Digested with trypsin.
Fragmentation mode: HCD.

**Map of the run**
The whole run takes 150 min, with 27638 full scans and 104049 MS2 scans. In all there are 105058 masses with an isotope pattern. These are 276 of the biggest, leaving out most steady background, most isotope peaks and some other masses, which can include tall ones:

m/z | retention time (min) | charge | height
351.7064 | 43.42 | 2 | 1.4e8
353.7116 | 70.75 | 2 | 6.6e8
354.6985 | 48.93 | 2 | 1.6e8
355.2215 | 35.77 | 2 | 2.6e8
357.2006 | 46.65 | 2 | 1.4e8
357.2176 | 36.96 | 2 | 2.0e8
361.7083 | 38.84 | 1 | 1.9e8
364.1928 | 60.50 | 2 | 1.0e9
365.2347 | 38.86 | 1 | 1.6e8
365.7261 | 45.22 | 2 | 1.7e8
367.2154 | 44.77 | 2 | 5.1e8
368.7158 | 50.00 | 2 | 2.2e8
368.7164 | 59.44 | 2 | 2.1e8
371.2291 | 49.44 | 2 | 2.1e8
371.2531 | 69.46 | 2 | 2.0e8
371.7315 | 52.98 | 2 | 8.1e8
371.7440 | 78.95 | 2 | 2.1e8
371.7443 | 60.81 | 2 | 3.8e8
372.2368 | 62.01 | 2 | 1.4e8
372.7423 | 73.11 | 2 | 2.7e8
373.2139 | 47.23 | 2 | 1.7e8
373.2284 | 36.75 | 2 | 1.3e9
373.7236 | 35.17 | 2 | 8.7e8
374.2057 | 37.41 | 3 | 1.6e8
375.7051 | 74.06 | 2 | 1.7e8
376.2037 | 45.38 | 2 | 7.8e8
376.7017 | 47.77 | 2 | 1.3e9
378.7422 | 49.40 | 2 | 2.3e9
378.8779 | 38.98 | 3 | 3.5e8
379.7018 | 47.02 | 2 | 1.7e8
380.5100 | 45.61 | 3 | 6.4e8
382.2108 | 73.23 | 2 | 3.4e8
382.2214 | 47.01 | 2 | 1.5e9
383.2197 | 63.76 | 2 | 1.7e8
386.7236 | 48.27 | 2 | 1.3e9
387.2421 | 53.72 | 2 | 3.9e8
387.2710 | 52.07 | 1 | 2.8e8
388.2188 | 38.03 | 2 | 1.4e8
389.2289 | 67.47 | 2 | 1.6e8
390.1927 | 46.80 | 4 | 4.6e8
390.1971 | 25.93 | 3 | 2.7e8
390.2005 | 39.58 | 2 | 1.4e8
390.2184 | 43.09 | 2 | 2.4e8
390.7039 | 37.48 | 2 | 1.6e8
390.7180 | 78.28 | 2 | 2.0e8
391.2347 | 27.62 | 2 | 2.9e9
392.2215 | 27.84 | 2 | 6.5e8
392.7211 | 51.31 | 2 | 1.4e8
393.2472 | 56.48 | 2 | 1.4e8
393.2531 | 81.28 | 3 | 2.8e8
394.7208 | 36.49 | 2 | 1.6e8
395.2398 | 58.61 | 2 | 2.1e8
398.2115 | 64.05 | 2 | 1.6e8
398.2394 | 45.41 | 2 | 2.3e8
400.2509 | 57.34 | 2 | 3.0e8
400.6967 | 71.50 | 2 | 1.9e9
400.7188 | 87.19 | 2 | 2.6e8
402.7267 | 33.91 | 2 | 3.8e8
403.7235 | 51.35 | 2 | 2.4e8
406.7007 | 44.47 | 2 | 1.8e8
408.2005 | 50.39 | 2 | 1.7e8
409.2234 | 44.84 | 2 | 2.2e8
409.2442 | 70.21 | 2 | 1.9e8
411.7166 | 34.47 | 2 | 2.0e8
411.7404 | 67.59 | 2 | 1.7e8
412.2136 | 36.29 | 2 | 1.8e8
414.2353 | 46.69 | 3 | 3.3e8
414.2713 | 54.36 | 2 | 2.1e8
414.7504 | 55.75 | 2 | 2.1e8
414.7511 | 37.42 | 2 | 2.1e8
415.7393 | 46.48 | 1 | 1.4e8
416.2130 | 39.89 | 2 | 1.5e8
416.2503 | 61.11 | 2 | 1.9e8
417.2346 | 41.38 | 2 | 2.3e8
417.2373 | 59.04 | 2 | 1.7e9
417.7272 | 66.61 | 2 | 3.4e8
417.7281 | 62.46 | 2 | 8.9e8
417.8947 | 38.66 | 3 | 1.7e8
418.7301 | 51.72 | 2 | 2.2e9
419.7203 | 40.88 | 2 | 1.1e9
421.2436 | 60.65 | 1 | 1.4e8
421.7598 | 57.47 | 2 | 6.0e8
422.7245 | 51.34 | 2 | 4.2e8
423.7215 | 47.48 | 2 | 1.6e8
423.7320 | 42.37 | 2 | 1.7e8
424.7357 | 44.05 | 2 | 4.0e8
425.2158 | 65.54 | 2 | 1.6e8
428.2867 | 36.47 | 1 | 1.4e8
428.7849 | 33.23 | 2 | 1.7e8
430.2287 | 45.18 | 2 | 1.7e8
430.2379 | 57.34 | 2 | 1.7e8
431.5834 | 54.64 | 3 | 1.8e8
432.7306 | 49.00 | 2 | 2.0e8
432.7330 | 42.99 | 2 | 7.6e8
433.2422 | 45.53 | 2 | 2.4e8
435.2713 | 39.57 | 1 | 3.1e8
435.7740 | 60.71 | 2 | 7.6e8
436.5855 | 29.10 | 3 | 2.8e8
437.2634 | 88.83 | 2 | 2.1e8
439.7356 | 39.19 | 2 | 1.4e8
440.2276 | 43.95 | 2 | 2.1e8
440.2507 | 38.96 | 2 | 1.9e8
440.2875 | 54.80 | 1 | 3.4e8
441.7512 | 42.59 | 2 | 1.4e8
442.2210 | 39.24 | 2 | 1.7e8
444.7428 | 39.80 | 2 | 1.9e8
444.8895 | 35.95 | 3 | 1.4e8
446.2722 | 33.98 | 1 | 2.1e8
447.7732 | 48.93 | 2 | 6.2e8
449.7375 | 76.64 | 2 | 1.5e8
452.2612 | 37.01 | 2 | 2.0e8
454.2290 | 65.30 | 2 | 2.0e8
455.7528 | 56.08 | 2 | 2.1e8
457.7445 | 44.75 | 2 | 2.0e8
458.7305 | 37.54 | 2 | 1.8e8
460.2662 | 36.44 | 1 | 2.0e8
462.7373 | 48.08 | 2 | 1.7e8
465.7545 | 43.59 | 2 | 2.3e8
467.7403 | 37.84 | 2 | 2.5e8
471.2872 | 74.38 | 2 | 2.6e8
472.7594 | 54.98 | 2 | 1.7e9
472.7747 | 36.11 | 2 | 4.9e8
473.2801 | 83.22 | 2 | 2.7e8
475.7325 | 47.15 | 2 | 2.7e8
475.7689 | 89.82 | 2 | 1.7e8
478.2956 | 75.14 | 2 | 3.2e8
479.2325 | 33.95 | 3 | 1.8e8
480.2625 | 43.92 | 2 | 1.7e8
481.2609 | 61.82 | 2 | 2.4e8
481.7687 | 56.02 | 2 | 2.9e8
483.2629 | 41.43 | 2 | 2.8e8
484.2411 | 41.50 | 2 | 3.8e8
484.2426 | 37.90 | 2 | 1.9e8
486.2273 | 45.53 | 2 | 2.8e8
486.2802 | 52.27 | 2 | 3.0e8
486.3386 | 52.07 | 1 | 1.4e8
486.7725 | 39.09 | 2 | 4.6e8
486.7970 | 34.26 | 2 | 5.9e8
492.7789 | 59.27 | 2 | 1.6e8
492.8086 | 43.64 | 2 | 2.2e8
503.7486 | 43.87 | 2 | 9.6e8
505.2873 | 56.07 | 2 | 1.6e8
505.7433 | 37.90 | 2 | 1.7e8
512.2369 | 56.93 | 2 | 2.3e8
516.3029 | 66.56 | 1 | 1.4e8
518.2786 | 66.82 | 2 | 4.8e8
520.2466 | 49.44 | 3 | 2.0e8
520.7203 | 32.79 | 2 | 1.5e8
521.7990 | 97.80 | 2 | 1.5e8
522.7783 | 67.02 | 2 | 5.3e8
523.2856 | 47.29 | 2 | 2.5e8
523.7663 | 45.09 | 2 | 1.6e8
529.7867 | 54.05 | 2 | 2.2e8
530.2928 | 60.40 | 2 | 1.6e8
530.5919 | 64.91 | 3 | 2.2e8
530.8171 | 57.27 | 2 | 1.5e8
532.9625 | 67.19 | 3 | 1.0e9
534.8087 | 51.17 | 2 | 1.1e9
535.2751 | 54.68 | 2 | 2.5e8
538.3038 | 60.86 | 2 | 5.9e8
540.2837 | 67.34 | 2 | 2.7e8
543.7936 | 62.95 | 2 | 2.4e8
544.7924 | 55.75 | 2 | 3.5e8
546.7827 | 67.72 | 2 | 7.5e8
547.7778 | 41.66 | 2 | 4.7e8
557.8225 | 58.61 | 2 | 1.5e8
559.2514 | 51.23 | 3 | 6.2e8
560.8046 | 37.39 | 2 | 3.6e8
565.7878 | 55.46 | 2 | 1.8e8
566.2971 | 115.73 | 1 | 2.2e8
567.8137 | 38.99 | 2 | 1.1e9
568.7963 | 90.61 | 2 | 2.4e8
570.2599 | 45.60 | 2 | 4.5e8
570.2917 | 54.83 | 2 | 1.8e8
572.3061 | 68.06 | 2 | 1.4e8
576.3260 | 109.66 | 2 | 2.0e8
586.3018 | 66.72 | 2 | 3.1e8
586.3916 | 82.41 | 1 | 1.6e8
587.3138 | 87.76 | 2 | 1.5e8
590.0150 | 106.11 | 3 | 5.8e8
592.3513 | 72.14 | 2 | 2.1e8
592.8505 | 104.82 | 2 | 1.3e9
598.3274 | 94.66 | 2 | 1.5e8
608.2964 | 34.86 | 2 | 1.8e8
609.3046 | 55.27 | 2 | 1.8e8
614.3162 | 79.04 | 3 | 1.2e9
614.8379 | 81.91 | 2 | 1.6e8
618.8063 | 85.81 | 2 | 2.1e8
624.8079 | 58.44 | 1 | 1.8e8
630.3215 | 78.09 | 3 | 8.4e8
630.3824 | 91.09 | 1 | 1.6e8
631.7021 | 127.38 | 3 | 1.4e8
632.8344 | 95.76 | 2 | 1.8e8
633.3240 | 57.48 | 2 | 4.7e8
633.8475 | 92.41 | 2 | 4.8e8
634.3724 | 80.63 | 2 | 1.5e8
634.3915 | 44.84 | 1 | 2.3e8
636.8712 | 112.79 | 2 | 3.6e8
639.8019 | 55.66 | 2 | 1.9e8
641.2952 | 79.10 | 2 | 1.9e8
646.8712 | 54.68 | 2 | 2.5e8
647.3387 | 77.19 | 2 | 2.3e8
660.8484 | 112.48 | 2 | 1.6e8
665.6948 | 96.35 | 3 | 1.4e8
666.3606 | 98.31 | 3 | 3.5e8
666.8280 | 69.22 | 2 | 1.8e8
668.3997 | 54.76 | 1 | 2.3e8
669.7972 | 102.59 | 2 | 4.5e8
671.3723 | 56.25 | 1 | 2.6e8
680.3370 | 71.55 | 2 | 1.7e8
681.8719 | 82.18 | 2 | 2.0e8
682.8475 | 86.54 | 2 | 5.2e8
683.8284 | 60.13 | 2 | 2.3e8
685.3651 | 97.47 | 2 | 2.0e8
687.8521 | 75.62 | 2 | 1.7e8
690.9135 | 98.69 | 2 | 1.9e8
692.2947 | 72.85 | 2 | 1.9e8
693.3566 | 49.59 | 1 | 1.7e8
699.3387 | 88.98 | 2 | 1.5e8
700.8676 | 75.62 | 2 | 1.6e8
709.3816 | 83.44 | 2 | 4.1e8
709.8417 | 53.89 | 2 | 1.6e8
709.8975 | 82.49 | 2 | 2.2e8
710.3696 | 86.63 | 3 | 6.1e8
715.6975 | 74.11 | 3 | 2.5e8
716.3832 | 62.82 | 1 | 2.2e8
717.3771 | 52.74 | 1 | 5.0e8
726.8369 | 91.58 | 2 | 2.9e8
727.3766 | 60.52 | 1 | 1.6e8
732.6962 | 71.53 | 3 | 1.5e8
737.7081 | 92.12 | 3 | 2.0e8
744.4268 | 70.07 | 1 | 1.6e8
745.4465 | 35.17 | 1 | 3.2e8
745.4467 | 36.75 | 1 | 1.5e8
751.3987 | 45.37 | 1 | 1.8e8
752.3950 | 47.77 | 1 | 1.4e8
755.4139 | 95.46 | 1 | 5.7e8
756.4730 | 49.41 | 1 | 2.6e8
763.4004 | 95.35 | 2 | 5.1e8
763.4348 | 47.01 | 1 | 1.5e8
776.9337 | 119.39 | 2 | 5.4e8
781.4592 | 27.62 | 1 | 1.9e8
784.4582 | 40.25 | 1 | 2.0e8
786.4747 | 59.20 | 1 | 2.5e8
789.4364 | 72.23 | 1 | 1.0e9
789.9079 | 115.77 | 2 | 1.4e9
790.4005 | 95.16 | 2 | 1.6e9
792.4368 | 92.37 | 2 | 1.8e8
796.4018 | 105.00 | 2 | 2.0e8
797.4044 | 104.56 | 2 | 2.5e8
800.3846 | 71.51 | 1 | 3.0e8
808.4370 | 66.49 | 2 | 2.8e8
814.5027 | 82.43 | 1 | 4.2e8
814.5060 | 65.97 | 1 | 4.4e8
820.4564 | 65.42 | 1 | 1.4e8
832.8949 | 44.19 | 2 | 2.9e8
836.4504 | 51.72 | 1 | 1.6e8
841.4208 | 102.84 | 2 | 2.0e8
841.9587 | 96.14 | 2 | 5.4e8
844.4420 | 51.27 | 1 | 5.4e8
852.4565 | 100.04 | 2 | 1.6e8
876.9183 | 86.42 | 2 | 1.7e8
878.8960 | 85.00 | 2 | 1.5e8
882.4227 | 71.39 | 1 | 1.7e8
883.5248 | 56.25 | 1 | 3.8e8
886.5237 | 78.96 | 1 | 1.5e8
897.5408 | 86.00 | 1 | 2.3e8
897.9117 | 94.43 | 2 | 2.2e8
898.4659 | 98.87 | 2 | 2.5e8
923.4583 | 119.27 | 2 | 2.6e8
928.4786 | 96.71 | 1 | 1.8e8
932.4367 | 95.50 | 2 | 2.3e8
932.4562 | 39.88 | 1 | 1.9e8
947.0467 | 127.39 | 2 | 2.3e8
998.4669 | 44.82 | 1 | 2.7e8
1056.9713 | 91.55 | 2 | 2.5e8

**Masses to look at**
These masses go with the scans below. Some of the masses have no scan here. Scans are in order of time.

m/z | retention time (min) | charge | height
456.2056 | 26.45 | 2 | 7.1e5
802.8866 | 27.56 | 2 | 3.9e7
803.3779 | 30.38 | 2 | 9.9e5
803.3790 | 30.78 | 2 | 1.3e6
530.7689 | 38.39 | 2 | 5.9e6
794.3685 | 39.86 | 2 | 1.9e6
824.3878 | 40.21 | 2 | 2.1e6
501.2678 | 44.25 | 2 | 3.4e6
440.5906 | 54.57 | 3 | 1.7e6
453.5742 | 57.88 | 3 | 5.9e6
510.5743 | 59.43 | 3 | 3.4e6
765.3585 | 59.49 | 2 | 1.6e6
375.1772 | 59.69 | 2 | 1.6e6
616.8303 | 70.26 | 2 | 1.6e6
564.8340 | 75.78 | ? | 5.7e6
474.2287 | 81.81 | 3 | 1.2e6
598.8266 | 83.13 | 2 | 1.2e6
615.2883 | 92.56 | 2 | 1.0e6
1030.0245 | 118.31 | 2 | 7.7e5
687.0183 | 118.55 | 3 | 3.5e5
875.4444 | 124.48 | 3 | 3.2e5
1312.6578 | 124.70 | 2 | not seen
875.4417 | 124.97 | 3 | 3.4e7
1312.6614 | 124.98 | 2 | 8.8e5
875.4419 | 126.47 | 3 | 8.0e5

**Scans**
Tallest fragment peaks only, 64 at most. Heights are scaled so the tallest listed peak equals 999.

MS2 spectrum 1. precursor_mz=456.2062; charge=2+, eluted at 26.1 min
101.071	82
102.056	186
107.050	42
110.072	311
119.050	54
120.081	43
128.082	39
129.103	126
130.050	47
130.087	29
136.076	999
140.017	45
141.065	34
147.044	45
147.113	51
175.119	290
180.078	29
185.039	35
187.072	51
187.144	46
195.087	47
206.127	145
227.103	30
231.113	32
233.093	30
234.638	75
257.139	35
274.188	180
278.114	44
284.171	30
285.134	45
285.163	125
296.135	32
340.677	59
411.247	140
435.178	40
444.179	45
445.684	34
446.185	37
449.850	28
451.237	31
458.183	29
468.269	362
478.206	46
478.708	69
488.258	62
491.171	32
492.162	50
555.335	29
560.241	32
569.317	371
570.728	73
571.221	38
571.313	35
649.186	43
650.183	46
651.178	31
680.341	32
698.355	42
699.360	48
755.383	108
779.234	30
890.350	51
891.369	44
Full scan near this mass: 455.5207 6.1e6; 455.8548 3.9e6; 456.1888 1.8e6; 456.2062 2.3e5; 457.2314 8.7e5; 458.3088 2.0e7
Matched peaks: 175.119 is y1, 488.258 is y4, 102.056 is a1, 101.071 is imm Q, 120.081 is imm F
Proposed peptide: EFM(+15.99)NQAR
Confidence: high
Competing matches: none

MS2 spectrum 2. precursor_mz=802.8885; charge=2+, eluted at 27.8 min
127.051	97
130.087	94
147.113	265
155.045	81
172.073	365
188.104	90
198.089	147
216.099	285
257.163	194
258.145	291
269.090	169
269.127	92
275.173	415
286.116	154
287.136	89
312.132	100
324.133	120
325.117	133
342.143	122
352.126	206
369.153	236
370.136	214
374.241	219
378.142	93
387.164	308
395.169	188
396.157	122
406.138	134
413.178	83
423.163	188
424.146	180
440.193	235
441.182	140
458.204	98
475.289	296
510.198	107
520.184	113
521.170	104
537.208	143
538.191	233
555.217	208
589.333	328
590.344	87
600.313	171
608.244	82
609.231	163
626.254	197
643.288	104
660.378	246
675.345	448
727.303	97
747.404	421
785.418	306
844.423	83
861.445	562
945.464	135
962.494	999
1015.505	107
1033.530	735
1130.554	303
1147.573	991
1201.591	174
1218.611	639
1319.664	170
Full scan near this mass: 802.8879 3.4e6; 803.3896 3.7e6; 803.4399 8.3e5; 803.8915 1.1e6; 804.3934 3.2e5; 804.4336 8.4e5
Matched peaks: 147.113 is y1, 275.173 is y2, 374.241 is y3, 475.289 is y4, 589.333 is y5, 747.404 is y7, 861.445 is y8, 962.494 is y9, 1033.530 is y10, 1147.573 is y11, 1218.611 is y12, 1319.664 is y13, 172.073 is b2, 286.116 is b3, 387.164 is b4, 458.204 is b5, 643.288 is b7, 130.087 is y1-NH3, 257.163 is y2-H2O, 258.145 is y2-NH3, 844.423 is y8-NH3, 945.464 is y9-NH3, 1130.554 is y11-NH3, 1201.591 is y12-NH3, 155.045 is b2-NH3, 269.090 is b3-NH3, 369.153 is b4-H2O, 370.136 is b4-NH3, 440.193 is b5-H2O, 555.217 is b6-NH3, 626.254 is b7-NH3, 727.303 is b8-NH3, 188.104 is NT-CO internal, 198.089 is NT-H2O internal, 216.099 is NT internal, 269.127 is NTA-H2O internal, 287.136 is NTA internal
Proposed peptide: GNNTANATNSANTVQK
Confidence: very high
Competing matches: none

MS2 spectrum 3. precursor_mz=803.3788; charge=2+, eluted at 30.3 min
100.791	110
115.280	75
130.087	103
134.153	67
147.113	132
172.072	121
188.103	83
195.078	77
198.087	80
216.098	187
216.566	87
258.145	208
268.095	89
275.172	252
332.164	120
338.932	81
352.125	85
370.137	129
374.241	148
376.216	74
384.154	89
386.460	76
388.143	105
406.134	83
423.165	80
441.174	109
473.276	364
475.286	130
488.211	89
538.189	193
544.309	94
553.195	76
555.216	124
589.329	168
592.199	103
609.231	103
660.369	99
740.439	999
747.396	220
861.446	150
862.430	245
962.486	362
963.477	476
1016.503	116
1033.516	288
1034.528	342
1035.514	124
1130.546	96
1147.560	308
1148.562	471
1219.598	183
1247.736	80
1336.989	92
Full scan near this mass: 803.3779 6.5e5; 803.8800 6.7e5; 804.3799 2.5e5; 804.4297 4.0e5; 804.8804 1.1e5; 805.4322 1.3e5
Against scan 2, the neutral mass is about 0.98 Da heavier. Recurring here: that scan's b2, y1, y2, y3, y4, y5 and y7. Shifted by that mass: that scan's y8 to 862.430, y9 to 963.477, y11 to 1148.562, y12 to 1219.598.
Matched peaks: 147.113 is y1, 275.172 is y2, 374.241 is y3, 475.286 is y4, 589.329 is y5, 660.369 is y6, 747.396 is y7, 862.430 is y8, 963.477 is y9, 1148.562 is y11, 1219.598 is y12, 172.072 is b2, 130.087 is y1-NH3, 258.145 is y2-NH3, 1016.503 is y10-H2O, 1130.546 is y11-H2O, 370.137 is b4-NH3, 441.174 is b5-NH3, 555.216 is b6-NH3, 188.103 is NT-CO internal, 198.087 is NT-H2O internal, 216.098 is NT internal
Proposed peptide: GNNTANATN(+0.98)SANTVQK
Confidence: low
Competing matches: GNN(+0.98)TANATNSANTVQK [very low]; GNNTAN(+0.98)ATNSANTVQK [very low]

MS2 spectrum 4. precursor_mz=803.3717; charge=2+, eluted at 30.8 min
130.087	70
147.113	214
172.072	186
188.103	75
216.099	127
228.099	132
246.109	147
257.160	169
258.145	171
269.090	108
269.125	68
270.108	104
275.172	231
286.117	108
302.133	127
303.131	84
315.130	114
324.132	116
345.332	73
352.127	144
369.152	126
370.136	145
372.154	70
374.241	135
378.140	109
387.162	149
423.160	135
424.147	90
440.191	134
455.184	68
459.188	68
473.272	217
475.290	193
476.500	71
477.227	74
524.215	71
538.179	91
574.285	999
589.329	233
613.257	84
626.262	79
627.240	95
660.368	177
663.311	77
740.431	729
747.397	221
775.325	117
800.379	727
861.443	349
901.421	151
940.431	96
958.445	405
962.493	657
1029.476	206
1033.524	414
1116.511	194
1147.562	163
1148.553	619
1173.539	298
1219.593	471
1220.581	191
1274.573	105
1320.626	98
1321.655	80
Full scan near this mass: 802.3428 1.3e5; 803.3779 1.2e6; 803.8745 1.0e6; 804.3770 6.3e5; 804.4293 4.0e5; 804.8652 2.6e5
Against scan 2, this peptide measures about 0.97 Da heavier. Recurring here: that scan's y2, y3, y4, y5, y7, y8, y9 and y10. Shifted by that mass: that scan's y11 to 1148.553, y12 to 1219.593, y13 to 1320.626.
Matched peaks: 147.113 is y1, 275.172 is y2, 374.241 is y3, 475.290 is y4, 589.329 is y5, 660.368 is y6, 747.397 is y7, 861.443 is y8, 962.493 is y9, 1033.524 is y10, 1148.553 is y11, 1219.593 is y12, 1320.626 is y13, 172.072 is b2, 286.117 is b3, 387.162 is b4, 130.087 is y1-NH3, 257.160 is y2-H2O, 258.145 is y2-NH3, 269.090 is b3-NH3, 369.152 is b4-H2O, 370.136 is b4-NH3, 440.191 is b5-H2O, 627.240 is b7-NH3, 188.103 is NT-CO internal, 216.099 is NT internal, 303.131 is TNS internal
Proposed peptide: GNNTAN(+0.98)ATNSANTVQK
Confidence: high
Competing matches: none

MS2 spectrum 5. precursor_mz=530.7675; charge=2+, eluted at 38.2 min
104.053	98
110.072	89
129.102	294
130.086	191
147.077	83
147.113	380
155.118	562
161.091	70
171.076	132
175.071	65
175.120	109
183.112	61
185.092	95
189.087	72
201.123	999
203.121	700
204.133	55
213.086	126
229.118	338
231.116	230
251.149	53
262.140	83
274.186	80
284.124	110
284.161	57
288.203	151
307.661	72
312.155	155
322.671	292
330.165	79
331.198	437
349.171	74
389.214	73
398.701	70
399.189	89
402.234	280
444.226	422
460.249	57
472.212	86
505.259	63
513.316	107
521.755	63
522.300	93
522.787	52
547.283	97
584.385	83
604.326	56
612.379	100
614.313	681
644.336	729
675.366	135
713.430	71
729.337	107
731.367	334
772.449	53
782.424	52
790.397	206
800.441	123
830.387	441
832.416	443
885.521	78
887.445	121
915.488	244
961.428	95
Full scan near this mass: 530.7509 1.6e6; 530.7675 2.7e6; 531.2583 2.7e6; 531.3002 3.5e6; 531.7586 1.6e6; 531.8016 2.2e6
Matched peaks: 147.113 is y1, 389.214 is y4, 460.249 is y5, 547.283 is y6, 644.336 is y7, 322.671 is y7^2, 731.367 is y8, 832.416 is y9, 229.118 is b2, 330.165 is b3, 129.102 is y1-H2O, 130.086 is y1-NH3, 312.155 is b3-H2O, 399.189 is b4-H2O, 201.123 is a2
Proposed peptide: DLTSPSANGAK
Confidence: very high
Competing matches: none
Probably mixed in: RGVLSVTSDK (2+), giving 262.140 is y2, 349.171 is y3, 513.316 is b5, 612.379 is b6, 713.430 is b7, 915.488 is b9

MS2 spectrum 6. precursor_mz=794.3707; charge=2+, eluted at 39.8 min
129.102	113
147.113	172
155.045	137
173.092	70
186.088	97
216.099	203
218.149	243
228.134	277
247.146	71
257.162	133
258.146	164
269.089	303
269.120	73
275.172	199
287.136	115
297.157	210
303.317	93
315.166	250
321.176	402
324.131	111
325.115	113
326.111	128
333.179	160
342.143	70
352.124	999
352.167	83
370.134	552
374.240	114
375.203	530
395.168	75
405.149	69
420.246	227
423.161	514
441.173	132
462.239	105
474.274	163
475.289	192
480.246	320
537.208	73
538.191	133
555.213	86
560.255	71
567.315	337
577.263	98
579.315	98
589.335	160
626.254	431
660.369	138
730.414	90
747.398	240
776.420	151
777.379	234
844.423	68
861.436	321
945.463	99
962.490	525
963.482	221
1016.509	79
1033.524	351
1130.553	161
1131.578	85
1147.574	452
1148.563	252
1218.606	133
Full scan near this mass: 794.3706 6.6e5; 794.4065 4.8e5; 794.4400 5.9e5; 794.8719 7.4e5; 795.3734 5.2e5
Relative to scan 2, this peptide measures about 17.04 Da lighter. Shared peaks include that scan's y4, y5, y7, y8, y9, y10, y11 and y12. Shifted by that mass: that scan's b3 to 269.089, b4 to 370.134, b5 to 441.173, b7 to 626.254.
Matched peaks: 147.113 is y1, 275.172 is y2, 374.240 is y3, 475.289 is y4, 589.335 is y5, 660.369 is y6, 747.398 is y7, 861.436 is y8, 962.490 is y9, 1033.524 is y10, 1147.574 is y11, 1218.606 is y12, 155.045 is b2, 269.089 is b3, 370.134 is b4, 441.173 is b5, 555.213 is b6, 626.254 is b7, 129.102 is y1-H2O, 257.162 is y2-H2O, 258.146 is y2-NH3, 844.423 is y8-NH3, 945.463 is y9-NH3, 1016.509 is y10-NH3, 1130.553 is y11-NH3, 352.124 is b4-H2O, 423.161 is b5-H2O, 537.208 is b6-H2O, 538.191 is b6-NH3, 342.143 is a4, 173.092 is TA internal, 186.088 is AN internal, 216.099 is NT internal, 228.134 is VQ internal, 287.136 is NTA internal, 297.157 is NTV-H2O internal, 315.166 is NTV internal
Proposed peptide: GN(-17.03)NTANATNSANTVQK
Confidence: low
Competing matches: GNN(-17.03)TANATNSANTVQK [very low]

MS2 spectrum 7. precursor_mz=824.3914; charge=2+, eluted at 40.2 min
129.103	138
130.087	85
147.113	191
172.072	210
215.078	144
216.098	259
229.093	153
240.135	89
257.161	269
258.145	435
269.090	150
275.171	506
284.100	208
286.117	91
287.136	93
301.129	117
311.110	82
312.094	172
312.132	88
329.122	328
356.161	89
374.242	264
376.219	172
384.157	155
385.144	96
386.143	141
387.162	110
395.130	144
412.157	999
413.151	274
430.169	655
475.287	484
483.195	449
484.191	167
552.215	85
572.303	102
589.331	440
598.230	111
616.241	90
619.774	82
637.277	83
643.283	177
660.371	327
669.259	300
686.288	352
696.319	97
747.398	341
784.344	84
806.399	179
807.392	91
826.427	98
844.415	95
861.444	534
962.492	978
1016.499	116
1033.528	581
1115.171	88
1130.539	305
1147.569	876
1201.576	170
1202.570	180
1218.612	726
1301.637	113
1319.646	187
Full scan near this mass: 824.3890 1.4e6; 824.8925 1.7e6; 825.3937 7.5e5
Compared with scan 2, the neutral mass is about 43.01 Da heavier. Shared peaks include scan 2's y5, y7, y8, y9, y10, y11, y12 and y13. Shifted by that mass: that scan's b2 to 215.078, b3 to 329.122, b4 to 430.169, b7 to 686.288.
Matched peaks: 147.113 is y1, 275.171 is y2, 374.242 is y3, 475.287 is y4, 589.331 is y5, 660.371 is y6, 747.398 is y7, 861.444 is y8, 962.492 is y9, 1033.528 is y10, 1147.569 is y11, 1218.612 is y12, 1319.646 is y13, 215.078 is b2, 329.122 is b3, 430.169 is b4, 686.288 is b7, 129.103 is y1-H2O, 130.087 is y1-NH3, 257.161 is y2-H2O, 258.145 is y2-NH3, 572.303 is y5-NH3, 844.415 is y8-NH3, 1016.499 is y10-NH3, 1130.539 is y11-NH3, 1201.576 is y12-NH3, 1301.637 is y13-H2O, 311.110 is b3-H2O, 312.094 is b3-NH3, 412.157 is b4-H2O, 483.195 is b5-H2O, 598.230 is b6-NH3, 669.259 is b7-NH3, 301.129 is a3, 216.098 is NT internal, 229.093 is NN internal, 287.136 is NTA internal, 387.162 is NSAN internal, 1202.570 is y12-NH3 isotope
Proposed peptide: (+43.01)-GNNTANATNSANTVQK
Confidence: moderate
Competing matches: none

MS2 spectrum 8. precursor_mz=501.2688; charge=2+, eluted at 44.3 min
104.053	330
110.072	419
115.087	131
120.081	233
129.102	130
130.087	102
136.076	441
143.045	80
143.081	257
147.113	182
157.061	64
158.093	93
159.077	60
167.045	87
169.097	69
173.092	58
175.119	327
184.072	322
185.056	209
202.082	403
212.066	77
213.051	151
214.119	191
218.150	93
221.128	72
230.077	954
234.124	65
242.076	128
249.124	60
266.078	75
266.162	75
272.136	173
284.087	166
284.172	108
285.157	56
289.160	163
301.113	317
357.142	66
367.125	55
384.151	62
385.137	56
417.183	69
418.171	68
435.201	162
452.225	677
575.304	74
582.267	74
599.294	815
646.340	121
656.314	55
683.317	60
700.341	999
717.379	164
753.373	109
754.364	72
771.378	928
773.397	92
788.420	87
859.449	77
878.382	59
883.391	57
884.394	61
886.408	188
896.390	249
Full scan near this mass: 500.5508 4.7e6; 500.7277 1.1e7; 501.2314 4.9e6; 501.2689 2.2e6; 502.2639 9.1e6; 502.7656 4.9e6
Matched peaks: 147.113 is y1, 218.150 is y2, 575.304 is y5, 646.340 is y6, 717.379 is y7, 788.420 is y8, 859.449 is y9, 143.081 is b2, 214.119 is b3, 285.157 is b4, 129.102 is y1-H2O, 130.087 is y1-NH3, 115.087 is a2
Proposed peptide: AAAAAALEDAK
Confidence: high
Competing matches: none

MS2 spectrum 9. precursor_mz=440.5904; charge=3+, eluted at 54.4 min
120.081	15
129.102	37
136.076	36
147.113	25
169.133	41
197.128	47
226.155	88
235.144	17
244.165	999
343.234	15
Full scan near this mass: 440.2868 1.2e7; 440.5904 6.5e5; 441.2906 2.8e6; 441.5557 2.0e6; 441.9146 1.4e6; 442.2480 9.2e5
Matched peaks: no assignments
Proposed peptide: no reliable match

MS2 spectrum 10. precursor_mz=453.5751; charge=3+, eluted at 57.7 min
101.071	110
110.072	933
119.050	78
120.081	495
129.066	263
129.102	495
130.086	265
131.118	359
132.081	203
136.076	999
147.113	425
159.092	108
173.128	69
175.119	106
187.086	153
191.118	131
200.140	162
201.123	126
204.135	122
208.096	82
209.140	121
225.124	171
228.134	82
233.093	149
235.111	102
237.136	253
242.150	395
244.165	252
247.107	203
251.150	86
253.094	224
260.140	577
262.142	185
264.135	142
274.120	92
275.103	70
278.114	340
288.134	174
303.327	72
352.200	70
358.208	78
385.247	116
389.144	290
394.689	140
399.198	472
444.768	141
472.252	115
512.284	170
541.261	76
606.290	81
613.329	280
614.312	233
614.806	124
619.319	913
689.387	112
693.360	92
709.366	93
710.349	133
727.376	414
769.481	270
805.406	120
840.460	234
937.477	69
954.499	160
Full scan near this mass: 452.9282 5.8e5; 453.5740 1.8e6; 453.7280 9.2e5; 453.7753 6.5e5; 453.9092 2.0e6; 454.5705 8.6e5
Matched peaks: 147.113 is y1, 262.142 is y2, 399.198 is y3, 512.284 is y4, 613.329 is y5, 727.376 is y6, 840.460 is y7, 954.499 is y8, 242.150 is b2, 129.102 is y1-H2O, 130.086 is y1-NH3, 709.366 is y6-H2O, 710.349 is y6-NH3, 937.477 is y8-NH3, 614.312 is y10-H2O^2, 614.806 is y10-NH3^2, 225.124 is b2-NH3, 200.140 is NL-CO internal, 228.134 is NL internal, 251.150 is LH internal, 253.094 is HD internal, 278.114 is YN internal, 352.200 is TLH internal, 101.071 is imm Q, 110.072 is imm H, 136.076 is imm Y
Proposed peptide: IQYNLNTLHDK
Confidence: very high
Competing matches: none

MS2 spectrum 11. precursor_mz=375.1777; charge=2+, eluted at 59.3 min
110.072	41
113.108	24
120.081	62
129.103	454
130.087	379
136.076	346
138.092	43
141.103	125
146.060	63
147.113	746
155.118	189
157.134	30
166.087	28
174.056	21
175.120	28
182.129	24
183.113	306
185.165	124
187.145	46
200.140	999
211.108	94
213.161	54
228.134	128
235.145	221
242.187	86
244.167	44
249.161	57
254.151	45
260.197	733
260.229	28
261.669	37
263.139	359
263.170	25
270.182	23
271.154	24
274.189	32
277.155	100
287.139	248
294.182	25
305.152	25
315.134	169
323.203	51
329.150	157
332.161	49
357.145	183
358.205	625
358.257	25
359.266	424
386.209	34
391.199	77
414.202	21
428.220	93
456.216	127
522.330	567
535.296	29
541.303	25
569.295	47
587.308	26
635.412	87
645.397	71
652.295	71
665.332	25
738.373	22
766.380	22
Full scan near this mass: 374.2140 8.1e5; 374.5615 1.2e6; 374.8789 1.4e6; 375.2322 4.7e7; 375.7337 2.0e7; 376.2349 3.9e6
Matched peaks: no assignments
Proposed peptide: unassigned

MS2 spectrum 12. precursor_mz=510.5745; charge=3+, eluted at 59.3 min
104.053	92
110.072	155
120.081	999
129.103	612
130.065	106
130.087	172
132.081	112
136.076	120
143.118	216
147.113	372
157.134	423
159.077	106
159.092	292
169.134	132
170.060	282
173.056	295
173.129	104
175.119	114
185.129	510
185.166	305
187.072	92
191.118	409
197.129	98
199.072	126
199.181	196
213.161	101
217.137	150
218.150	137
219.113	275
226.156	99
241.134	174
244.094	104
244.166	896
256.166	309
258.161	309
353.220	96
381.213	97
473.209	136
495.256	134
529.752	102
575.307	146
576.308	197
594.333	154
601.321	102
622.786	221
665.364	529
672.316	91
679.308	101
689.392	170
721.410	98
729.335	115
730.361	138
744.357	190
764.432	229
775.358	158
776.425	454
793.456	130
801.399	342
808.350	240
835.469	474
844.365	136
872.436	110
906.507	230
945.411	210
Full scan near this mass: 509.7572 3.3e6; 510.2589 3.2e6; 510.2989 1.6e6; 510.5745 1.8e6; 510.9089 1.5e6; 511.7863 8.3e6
Matched peaks: 147.113 is y1, 729.335 is y6, 844.365 is y7, 945.411 is y8, 473.209 is y8^2, 529.752 is y9^2, 622.786 is y11^2, 672.316 is y12^2, 129.103 is y1-H2O, 130.087 is y1-NH3, 258.161 is a2, 110.072 is imm H, 159.092 is imm W
Proposed peptide: WVGEITDHC(+57.02)EGVK
Confidence: very high
Competing matches: none

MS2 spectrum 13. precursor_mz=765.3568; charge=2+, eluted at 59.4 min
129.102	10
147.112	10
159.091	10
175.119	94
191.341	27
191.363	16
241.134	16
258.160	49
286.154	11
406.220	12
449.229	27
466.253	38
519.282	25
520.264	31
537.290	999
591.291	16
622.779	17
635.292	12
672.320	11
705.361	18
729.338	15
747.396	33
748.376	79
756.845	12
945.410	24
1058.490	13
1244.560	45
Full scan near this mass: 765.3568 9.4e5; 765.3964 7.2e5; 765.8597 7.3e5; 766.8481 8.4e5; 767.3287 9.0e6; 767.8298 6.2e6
Same neutral mass as scan 12, at another charge and at about the same time. Shared peaks include scan 12's y1, y6, y8, y11^2 and y12^2.
Matched peaks: 147.112 is y1, 729.338 is y6, 945.410 is y8, 1058.490 is y9, 1244.560 is y11, 622.779 is y11^2, 672.320 is y12^2, 286.154 is b2, 129.102 is y1-H2O, 258.160 is a2, 756.845 is parent-NH3^2, 159.091 is imm W
Proposed peptide: WVGEITDHC(+57.02)EGVK
Confidence: high
Competing matches: none

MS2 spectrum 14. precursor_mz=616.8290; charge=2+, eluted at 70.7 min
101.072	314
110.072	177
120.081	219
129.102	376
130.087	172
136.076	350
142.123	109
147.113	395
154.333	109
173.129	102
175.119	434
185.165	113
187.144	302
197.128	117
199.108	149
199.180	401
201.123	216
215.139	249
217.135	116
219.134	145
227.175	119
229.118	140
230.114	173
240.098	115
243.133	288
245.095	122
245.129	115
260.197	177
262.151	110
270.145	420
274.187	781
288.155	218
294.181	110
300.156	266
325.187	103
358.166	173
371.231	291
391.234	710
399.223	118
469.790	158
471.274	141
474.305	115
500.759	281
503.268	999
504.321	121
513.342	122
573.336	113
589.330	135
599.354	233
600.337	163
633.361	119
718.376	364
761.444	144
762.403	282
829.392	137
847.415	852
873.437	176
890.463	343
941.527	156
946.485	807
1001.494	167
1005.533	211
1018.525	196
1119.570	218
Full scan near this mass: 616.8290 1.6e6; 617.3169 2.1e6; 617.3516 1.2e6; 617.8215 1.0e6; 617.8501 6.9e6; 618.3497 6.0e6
Matched peaks: 147.113 is y1, 294.181 is y2, 391.234 is y3, 504.321 is y4, 633.361 is y5, 762.403 is y6, 890.463 is y7, 1018.525 is y8, 1119.570 is y9, 215.139 is b2, 129.102 is y1-H2O, 130.087 is y1-NH3, 873.437 is y7-NH3, 1001.494 is y8-NH3, 500.759 is y8-H2O^2, 197.128 is b2-H2O, 325.187 is b3-H2O, 187.144 is a2, 101.072 is imm Q, 120.081 is imm F
Proposed peptide: ITQQEELPFK
Confidence: very high
Competing matches: none

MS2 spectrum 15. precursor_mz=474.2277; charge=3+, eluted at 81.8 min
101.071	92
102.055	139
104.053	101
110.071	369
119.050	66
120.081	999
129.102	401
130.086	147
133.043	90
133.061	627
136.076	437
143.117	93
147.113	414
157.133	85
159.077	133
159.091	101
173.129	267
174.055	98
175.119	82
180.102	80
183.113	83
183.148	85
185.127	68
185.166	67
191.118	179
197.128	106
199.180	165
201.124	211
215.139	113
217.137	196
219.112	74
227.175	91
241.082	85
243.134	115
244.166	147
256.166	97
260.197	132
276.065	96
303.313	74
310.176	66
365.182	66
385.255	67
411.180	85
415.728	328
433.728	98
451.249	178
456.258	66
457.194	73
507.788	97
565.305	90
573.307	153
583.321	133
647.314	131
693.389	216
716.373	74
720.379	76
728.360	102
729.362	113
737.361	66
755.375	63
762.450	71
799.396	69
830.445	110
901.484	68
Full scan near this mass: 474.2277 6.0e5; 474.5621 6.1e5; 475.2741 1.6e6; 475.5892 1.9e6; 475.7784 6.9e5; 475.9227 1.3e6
Matched peaks: 147.113 is y1, 260.197 is y2, 693.389 is y7, 830.445 is y8, 415.728 is y8^2, 901.484 is y9, 451.249 is y9^2, 507.788 is y10^2, 573.307 is y11^2, 276.065 is b2, 129.102 is y1-H2O, 130.086 is y1-NH3, 310.176 is y6-NH3^2, 104.053 is imm M, 110.071 is imm H, 120.081 is imm F, 133.043 is imm C(cam)
Proposed peptide: DC(+57.02)MIAHGAASFLK
Confidence: very high
Competing matches: none

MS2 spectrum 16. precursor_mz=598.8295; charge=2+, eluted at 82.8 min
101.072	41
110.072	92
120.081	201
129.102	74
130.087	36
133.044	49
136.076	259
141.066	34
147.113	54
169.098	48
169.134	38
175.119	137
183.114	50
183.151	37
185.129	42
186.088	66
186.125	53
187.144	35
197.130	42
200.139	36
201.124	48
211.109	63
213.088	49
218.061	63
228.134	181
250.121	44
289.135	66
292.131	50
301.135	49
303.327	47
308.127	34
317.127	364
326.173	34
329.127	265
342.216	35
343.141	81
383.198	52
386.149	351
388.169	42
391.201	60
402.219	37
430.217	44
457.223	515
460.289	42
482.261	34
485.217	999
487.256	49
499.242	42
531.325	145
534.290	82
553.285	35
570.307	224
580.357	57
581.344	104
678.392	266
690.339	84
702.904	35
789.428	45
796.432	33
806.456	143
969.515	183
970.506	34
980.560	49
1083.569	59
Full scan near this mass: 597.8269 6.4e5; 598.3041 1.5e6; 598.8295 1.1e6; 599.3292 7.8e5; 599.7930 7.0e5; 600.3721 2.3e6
Matched peaks: 175.119 is y1, 460.289 is y4, 531.325 is y5, 678.392 is y6, 806.456 is y7, 969.515 is y8, 1083.569 is y9, 228.134 is b2, 391.201 is b3, 789.428 is y7-NH3, 211.109 is b2-NH3, 200.139 is a2, 101.072 is imm Q, 120.081 is imm F, 136.076 is imm Y
Proposed peptide: LNYQFAAITR
Confidence: high
Competing matches: none

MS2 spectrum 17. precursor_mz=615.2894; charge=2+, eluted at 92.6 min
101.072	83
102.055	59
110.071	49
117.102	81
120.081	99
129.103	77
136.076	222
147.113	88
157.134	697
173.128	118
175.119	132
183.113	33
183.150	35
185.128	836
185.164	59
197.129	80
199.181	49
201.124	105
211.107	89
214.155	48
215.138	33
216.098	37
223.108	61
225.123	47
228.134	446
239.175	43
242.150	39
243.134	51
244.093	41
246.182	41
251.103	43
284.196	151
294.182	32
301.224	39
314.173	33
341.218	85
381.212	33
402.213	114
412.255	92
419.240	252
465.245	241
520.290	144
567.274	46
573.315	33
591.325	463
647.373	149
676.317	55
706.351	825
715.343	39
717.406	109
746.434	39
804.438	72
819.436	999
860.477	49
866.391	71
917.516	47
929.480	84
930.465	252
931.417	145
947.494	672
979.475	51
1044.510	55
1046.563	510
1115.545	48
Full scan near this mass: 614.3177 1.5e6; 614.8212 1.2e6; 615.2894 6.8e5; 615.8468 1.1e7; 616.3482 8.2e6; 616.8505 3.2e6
Matched peaks: 147.113 is y1, 676.317 is y6, 866.391 is y7, 979.475 is y8, 251.103 is b2, 129.103 is y1-H2O, 223.108 is a2, 102.055 is imm E, 136.076 is imm Y
Proposed peptide: YSIW(+3.99)DIEDGK
Confidence: very low
Competing matches: none

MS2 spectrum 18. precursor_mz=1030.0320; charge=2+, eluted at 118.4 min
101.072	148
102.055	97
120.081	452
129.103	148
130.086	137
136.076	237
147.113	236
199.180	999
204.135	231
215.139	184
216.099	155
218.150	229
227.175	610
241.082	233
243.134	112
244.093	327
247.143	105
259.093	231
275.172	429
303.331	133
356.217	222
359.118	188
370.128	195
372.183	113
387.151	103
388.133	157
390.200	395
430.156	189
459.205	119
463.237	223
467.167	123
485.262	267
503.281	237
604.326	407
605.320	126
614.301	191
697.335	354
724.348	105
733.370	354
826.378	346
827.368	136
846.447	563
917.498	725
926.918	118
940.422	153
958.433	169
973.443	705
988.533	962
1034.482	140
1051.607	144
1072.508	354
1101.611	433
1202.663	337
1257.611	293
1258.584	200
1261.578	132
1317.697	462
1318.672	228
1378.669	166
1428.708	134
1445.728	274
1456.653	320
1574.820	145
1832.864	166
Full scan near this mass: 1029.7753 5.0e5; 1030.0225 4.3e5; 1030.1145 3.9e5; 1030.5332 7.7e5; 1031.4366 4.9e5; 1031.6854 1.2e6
Matched peaks: 147.113 is y1, 204.135 is y2, 275.172 is y3, 390.200 is y4, 503.281 is y5, 604.326 is y6, 733.370 is y7, 846.447 is y8, 917.498 is y9, 988.533 is y10, 1101.611 is y11, 1202.663 is y12, 1317.697 is y13, 1445.728 is y14, 1574.820 is y15, 1832.864 is y17, 227.175 is b2, 356.217 is b3, 485.262 is b4, 614.301 is b5, 958.433 is b8, 129.103 is y1-H2O, 130.086 is y1-NH3, 372.183 is y4-H2O, 1428.708 is y14-NH3, 724.348 is b6-H2O, 940.422 is b8-H2O, 199.180 is a2, 215.139 is TL internal, 216.099 is QD-CO internal, 241.082 is EE-H2O internal, 243.134 is IE internal, 244.093 is QD internal, 259.093 is EE internal, 387.151 is EEQ internal, 388.133 is EEE internal, 459.205 is ETLD internal, 101.072 is imm Q, 102.055 is imm E
Proposed peptide: LIEEEQDTLAALETLDAGK
Confidence: very high
Competing matches: none

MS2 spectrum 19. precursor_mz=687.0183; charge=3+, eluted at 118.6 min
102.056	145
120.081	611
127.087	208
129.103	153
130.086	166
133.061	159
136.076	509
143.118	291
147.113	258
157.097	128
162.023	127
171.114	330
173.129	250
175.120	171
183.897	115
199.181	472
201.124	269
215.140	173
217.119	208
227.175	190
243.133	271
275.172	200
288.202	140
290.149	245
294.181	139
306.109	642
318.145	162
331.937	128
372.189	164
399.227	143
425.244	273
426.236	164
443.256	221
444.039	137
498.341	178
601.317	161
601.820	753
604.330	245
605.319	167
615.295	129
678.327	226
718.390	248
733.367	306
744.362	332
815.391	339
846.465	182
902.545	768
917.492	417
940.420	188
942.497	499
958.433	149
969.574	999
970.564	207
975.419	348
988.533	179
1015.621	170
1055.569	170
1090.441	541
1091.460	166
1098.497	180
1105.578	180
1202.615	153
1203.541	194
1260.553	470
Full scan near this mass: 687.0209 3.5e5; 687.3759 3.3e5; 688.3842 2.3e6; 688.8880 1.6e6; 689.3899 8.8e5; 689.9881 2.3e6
The same neutral mass as scan 18, in a different charge state and at about the same time. Shared peaks include that scan's b8, y1, y3, y6, y7, y8, y9 and y10.
Matched peaks: 147.113 is y1, 275.172 is y3, 604.330 is y6, 733.367 is y7, 846.465 is y8, 917.492 is y9, 988.533 is y10, 227.175 is b2, 958.433 is b8, 129.103 is y1-H2O, 130.086 is y1-NH3, 372.189 is y4-H2O, 940.420 is b8-H2O, 199.181 is a2, 102.056 is imm E
Proposed peptide: LIEEEQDTLAALETLDAGK
Confidence: very high
Competing matches: none

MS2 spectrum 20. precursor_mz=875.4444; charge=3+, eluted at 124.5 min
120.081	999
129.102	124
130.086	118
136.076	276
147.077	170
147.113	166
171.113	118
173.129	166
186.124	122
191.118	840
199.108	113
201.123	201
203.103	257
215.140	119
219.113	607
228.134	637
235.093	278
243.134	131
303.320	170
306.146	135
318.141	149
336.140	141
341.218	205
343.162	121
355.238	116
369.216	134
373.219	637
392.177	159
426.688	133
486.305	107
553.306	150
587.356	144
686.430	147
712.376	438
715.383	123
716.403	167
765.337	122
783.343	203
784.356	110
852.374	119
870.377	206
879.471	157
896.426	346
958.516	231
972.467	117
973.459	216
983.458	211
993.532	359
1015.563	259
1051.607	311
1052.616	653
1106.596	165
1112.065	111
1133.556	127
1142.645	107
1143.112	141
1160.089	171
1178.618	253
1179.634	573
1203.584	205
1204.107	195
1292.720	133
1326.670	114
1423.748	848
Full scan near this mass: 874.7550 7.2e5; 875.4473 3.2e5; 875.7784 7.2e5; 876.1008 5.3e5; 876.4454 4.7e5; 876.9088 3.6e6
Matched peaks: 147.113 is y1, 879.471 is y7, 993.532 is y8, 1106.596 is y9, 1326.670 is y11, 1423.748 is y12, 712.376 is y12^2, 1160.089 is y20^2, 1203.584 is y21^2, 219.113 is b2, 306.146 is b3, 765.337 is b7, 129.102 is y1-H2O, 130.086 is y1-NH3, 191.118 is a2, 120.081 is imm F, 136.076 is imm Y
Proposed peptide: AFSPTC(+57.02)TVSHIPGYINYLDELVK
Confidence: high
Competing matches: none

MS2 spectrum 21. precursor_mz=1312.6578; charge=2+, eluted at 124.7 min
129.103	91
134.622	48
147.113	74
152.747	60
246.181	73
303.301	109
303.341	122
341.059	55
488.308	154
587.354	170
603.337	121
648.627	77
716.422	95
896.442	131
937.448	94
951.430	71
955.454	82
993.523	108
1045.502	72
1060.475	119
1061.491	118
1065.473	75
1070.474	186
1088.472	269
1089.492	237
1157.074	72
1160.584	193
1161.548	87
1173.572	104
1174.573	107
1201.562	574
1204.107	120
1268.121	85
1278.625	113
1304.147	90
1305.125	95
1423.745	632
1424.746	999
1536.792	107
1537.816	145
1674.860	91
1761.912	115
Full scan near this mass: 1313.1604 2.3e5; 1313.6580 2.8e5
Same neutral mass as scan 20, in a different charge state and at about the same time. The peaks in common include scan 20's y1, y8 and y12.
Matched peaks: 147.113 is y1, 246.181 is y2, 488.308 is y4, 603.337 is y5, 716.422 is y6, 993.523 is y8, 1423.745 is y12, 951.430 is b9, 1088.472 is b10, 1201.562 is b11, 129.103 is y1-H2O, 1268.121 is y22-H2O^2, 1070.474 is b10-H2O, 1060.475 is b19-NH3^2, 1173.572 is a11, 1304.147 is parent-NH3^2, 1174.573 is a11 isotope, 1424.746 is y12 isotope
Proposed peptide: AFSPTC(+57.02)TVSHIPGYINYLDELVK
Confidence: high
Competing matches: none

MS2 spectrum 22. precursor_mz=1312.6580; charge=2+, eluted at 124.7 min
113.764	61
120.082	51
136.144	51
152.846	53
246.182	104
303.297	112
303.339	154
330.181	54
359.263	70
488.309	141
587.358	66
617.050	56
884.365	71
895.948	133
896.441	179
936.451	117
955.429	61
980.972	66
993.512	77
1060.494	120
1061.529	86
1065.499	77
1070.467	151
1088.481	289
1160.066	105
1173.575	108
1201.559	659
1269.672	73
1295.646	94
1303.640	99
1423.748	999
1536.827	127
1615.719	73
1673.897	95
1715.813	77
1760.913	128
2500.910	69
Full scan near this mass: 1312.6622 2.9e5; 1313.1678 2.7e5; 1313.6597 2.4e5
The same precursor as scan 21 and at about the same time. The peaks in common include scan 21's b10, b11, y2, y4, y8 and y12.
Matched peaks: 246.182 is y2, 359.263 is y3, 488.309 is y4, 993.512 is y8, 1269.672 is y10, 1423.748 is y12, 1536.827 is y13, 1673.897 is y14, 1760.913 is y15, 1160.066 is y20^2, 1088.481 is b10, 1201.559 is b11, 1070.467 is b10-H2O, 1060.494 is b19-NH3^2, 1173.575 is a11, 1303.640 is parent-H2O^2, 120.082 is imm F
Proposed peptide: AFSPTC(+57.02)TVSHIPGYINYLDELVK
Confidence: high
Competing matches: none

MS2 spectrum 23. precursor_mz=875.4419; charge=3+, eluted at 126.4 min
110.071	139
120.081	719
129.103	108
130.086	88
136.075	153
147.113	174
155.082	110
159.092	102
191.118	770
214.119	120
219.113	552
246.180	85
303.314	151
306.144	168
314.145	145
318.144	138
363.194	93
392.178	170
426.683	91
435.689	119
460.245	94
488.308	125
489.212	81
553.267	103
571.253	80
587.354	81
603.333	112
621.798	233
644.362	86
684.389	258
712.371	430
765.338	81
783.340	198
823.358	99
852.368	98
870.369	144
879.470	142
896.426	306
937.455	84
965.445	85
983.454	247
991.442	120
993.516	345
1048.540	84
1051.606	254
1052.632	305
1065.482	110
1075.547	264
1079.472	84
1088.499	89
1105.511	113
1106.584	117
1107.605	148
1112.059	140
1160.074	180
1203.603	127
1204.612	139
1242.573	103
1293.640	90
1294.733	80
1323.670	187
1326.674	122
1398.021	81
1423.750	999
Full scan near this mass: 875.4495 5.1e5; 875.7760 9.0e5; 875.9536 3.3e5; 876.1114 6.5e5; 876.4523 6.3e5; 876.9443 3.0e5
The same neutral mass as scan 22, at another charge, but 2 min later. Shared peaks include that scan's b10, y2, y4, y8, y12 and y20^2.
Matched peaks: 147.113 is y1, 246.180 is y2, 488.308 is y4, 603.333 is y5, 879.470 is y7, 993.516 is y8, 1326.674 is y11, 1423.750 is y12, 712.371 is y12^2, 1160.074 is y20^2, 1203.603 is y21^2, 219.113 is b2, 306.144 is b3, 765.338 is b7, 1088.499 is b10, 129.103 is y1-H2O, 130.086 is y1-NH3, 191.118 is a2, 155.082 is PG internal, 318.144 is PGY internal, 392.178 is YLD internal, 110.071 is imm H, 120.081 is imm F, 136.075 is imm Y
Proposed peptide: AFSPTC(+57.02)TVSHIPGYINYLDELVK
Confidence: very high
Competing matches: none

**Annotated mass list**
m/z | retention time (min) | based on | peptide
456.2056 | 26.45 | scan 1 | EFM(+15.99)NQAR
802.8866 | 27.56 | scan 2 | GNNTANATNSANTVQK
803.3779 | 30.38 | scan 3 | GNNTANATN(+0.98)SANTVQK (site uncertain)
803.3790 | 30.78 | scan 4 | GNNTAN(+0.98)ATNSANTVQK
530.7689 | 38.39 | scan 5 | DLTSPSANGAK
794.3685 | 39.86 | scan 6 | GN(-17.03)NTANATNSANTVQK (uncertain)
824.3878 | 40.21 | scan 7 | (+43.01)-GNNTANATNSANTVQK (uncertain)
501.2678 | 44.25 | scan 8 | AAAAAALEDAK
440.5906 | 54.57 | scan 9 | not assigned
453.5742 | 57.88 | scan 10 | IQYNLNTLHDK
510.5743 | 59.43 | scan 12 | WVGEITDHC(+57.02)EGVK
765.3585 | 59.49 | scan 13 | WVGEITDHC(+57.02)EGVK
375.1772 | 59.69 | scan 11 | not assigned
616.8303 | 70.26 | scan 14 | ITQQEELPFK
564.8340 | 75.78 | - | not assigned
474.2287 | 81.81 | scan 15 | DC(+57.02)MIAHGAASFLK
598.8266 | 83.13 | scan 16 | LNYQFAAITR
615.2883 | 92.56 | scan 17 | YSIW(+3.99)DIEDGK (only a guess)
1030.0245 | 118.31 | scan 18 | LIEEEQDTLAALETLDAGK
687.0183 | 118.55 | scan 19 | LIEEEQDTLAALETLDAGK
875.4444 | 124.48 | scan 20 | AFSPTC(+57.02)TVSHIPGYINYLDELVK
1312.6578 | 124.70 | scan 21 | AFSPTC(+57.02)TVSHIPGYINYLDELVK
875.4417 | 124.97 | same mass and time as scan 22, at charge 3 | AFSPTC(+57.02)TVSHIPGYINYLDELVK
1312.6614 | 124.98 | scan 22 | AFSPTC(+57.02)TVSHIPGYINYLDELVK
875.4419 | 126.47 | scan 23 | AFSPTC(+57.02)TVSHIPGYINYLDELVK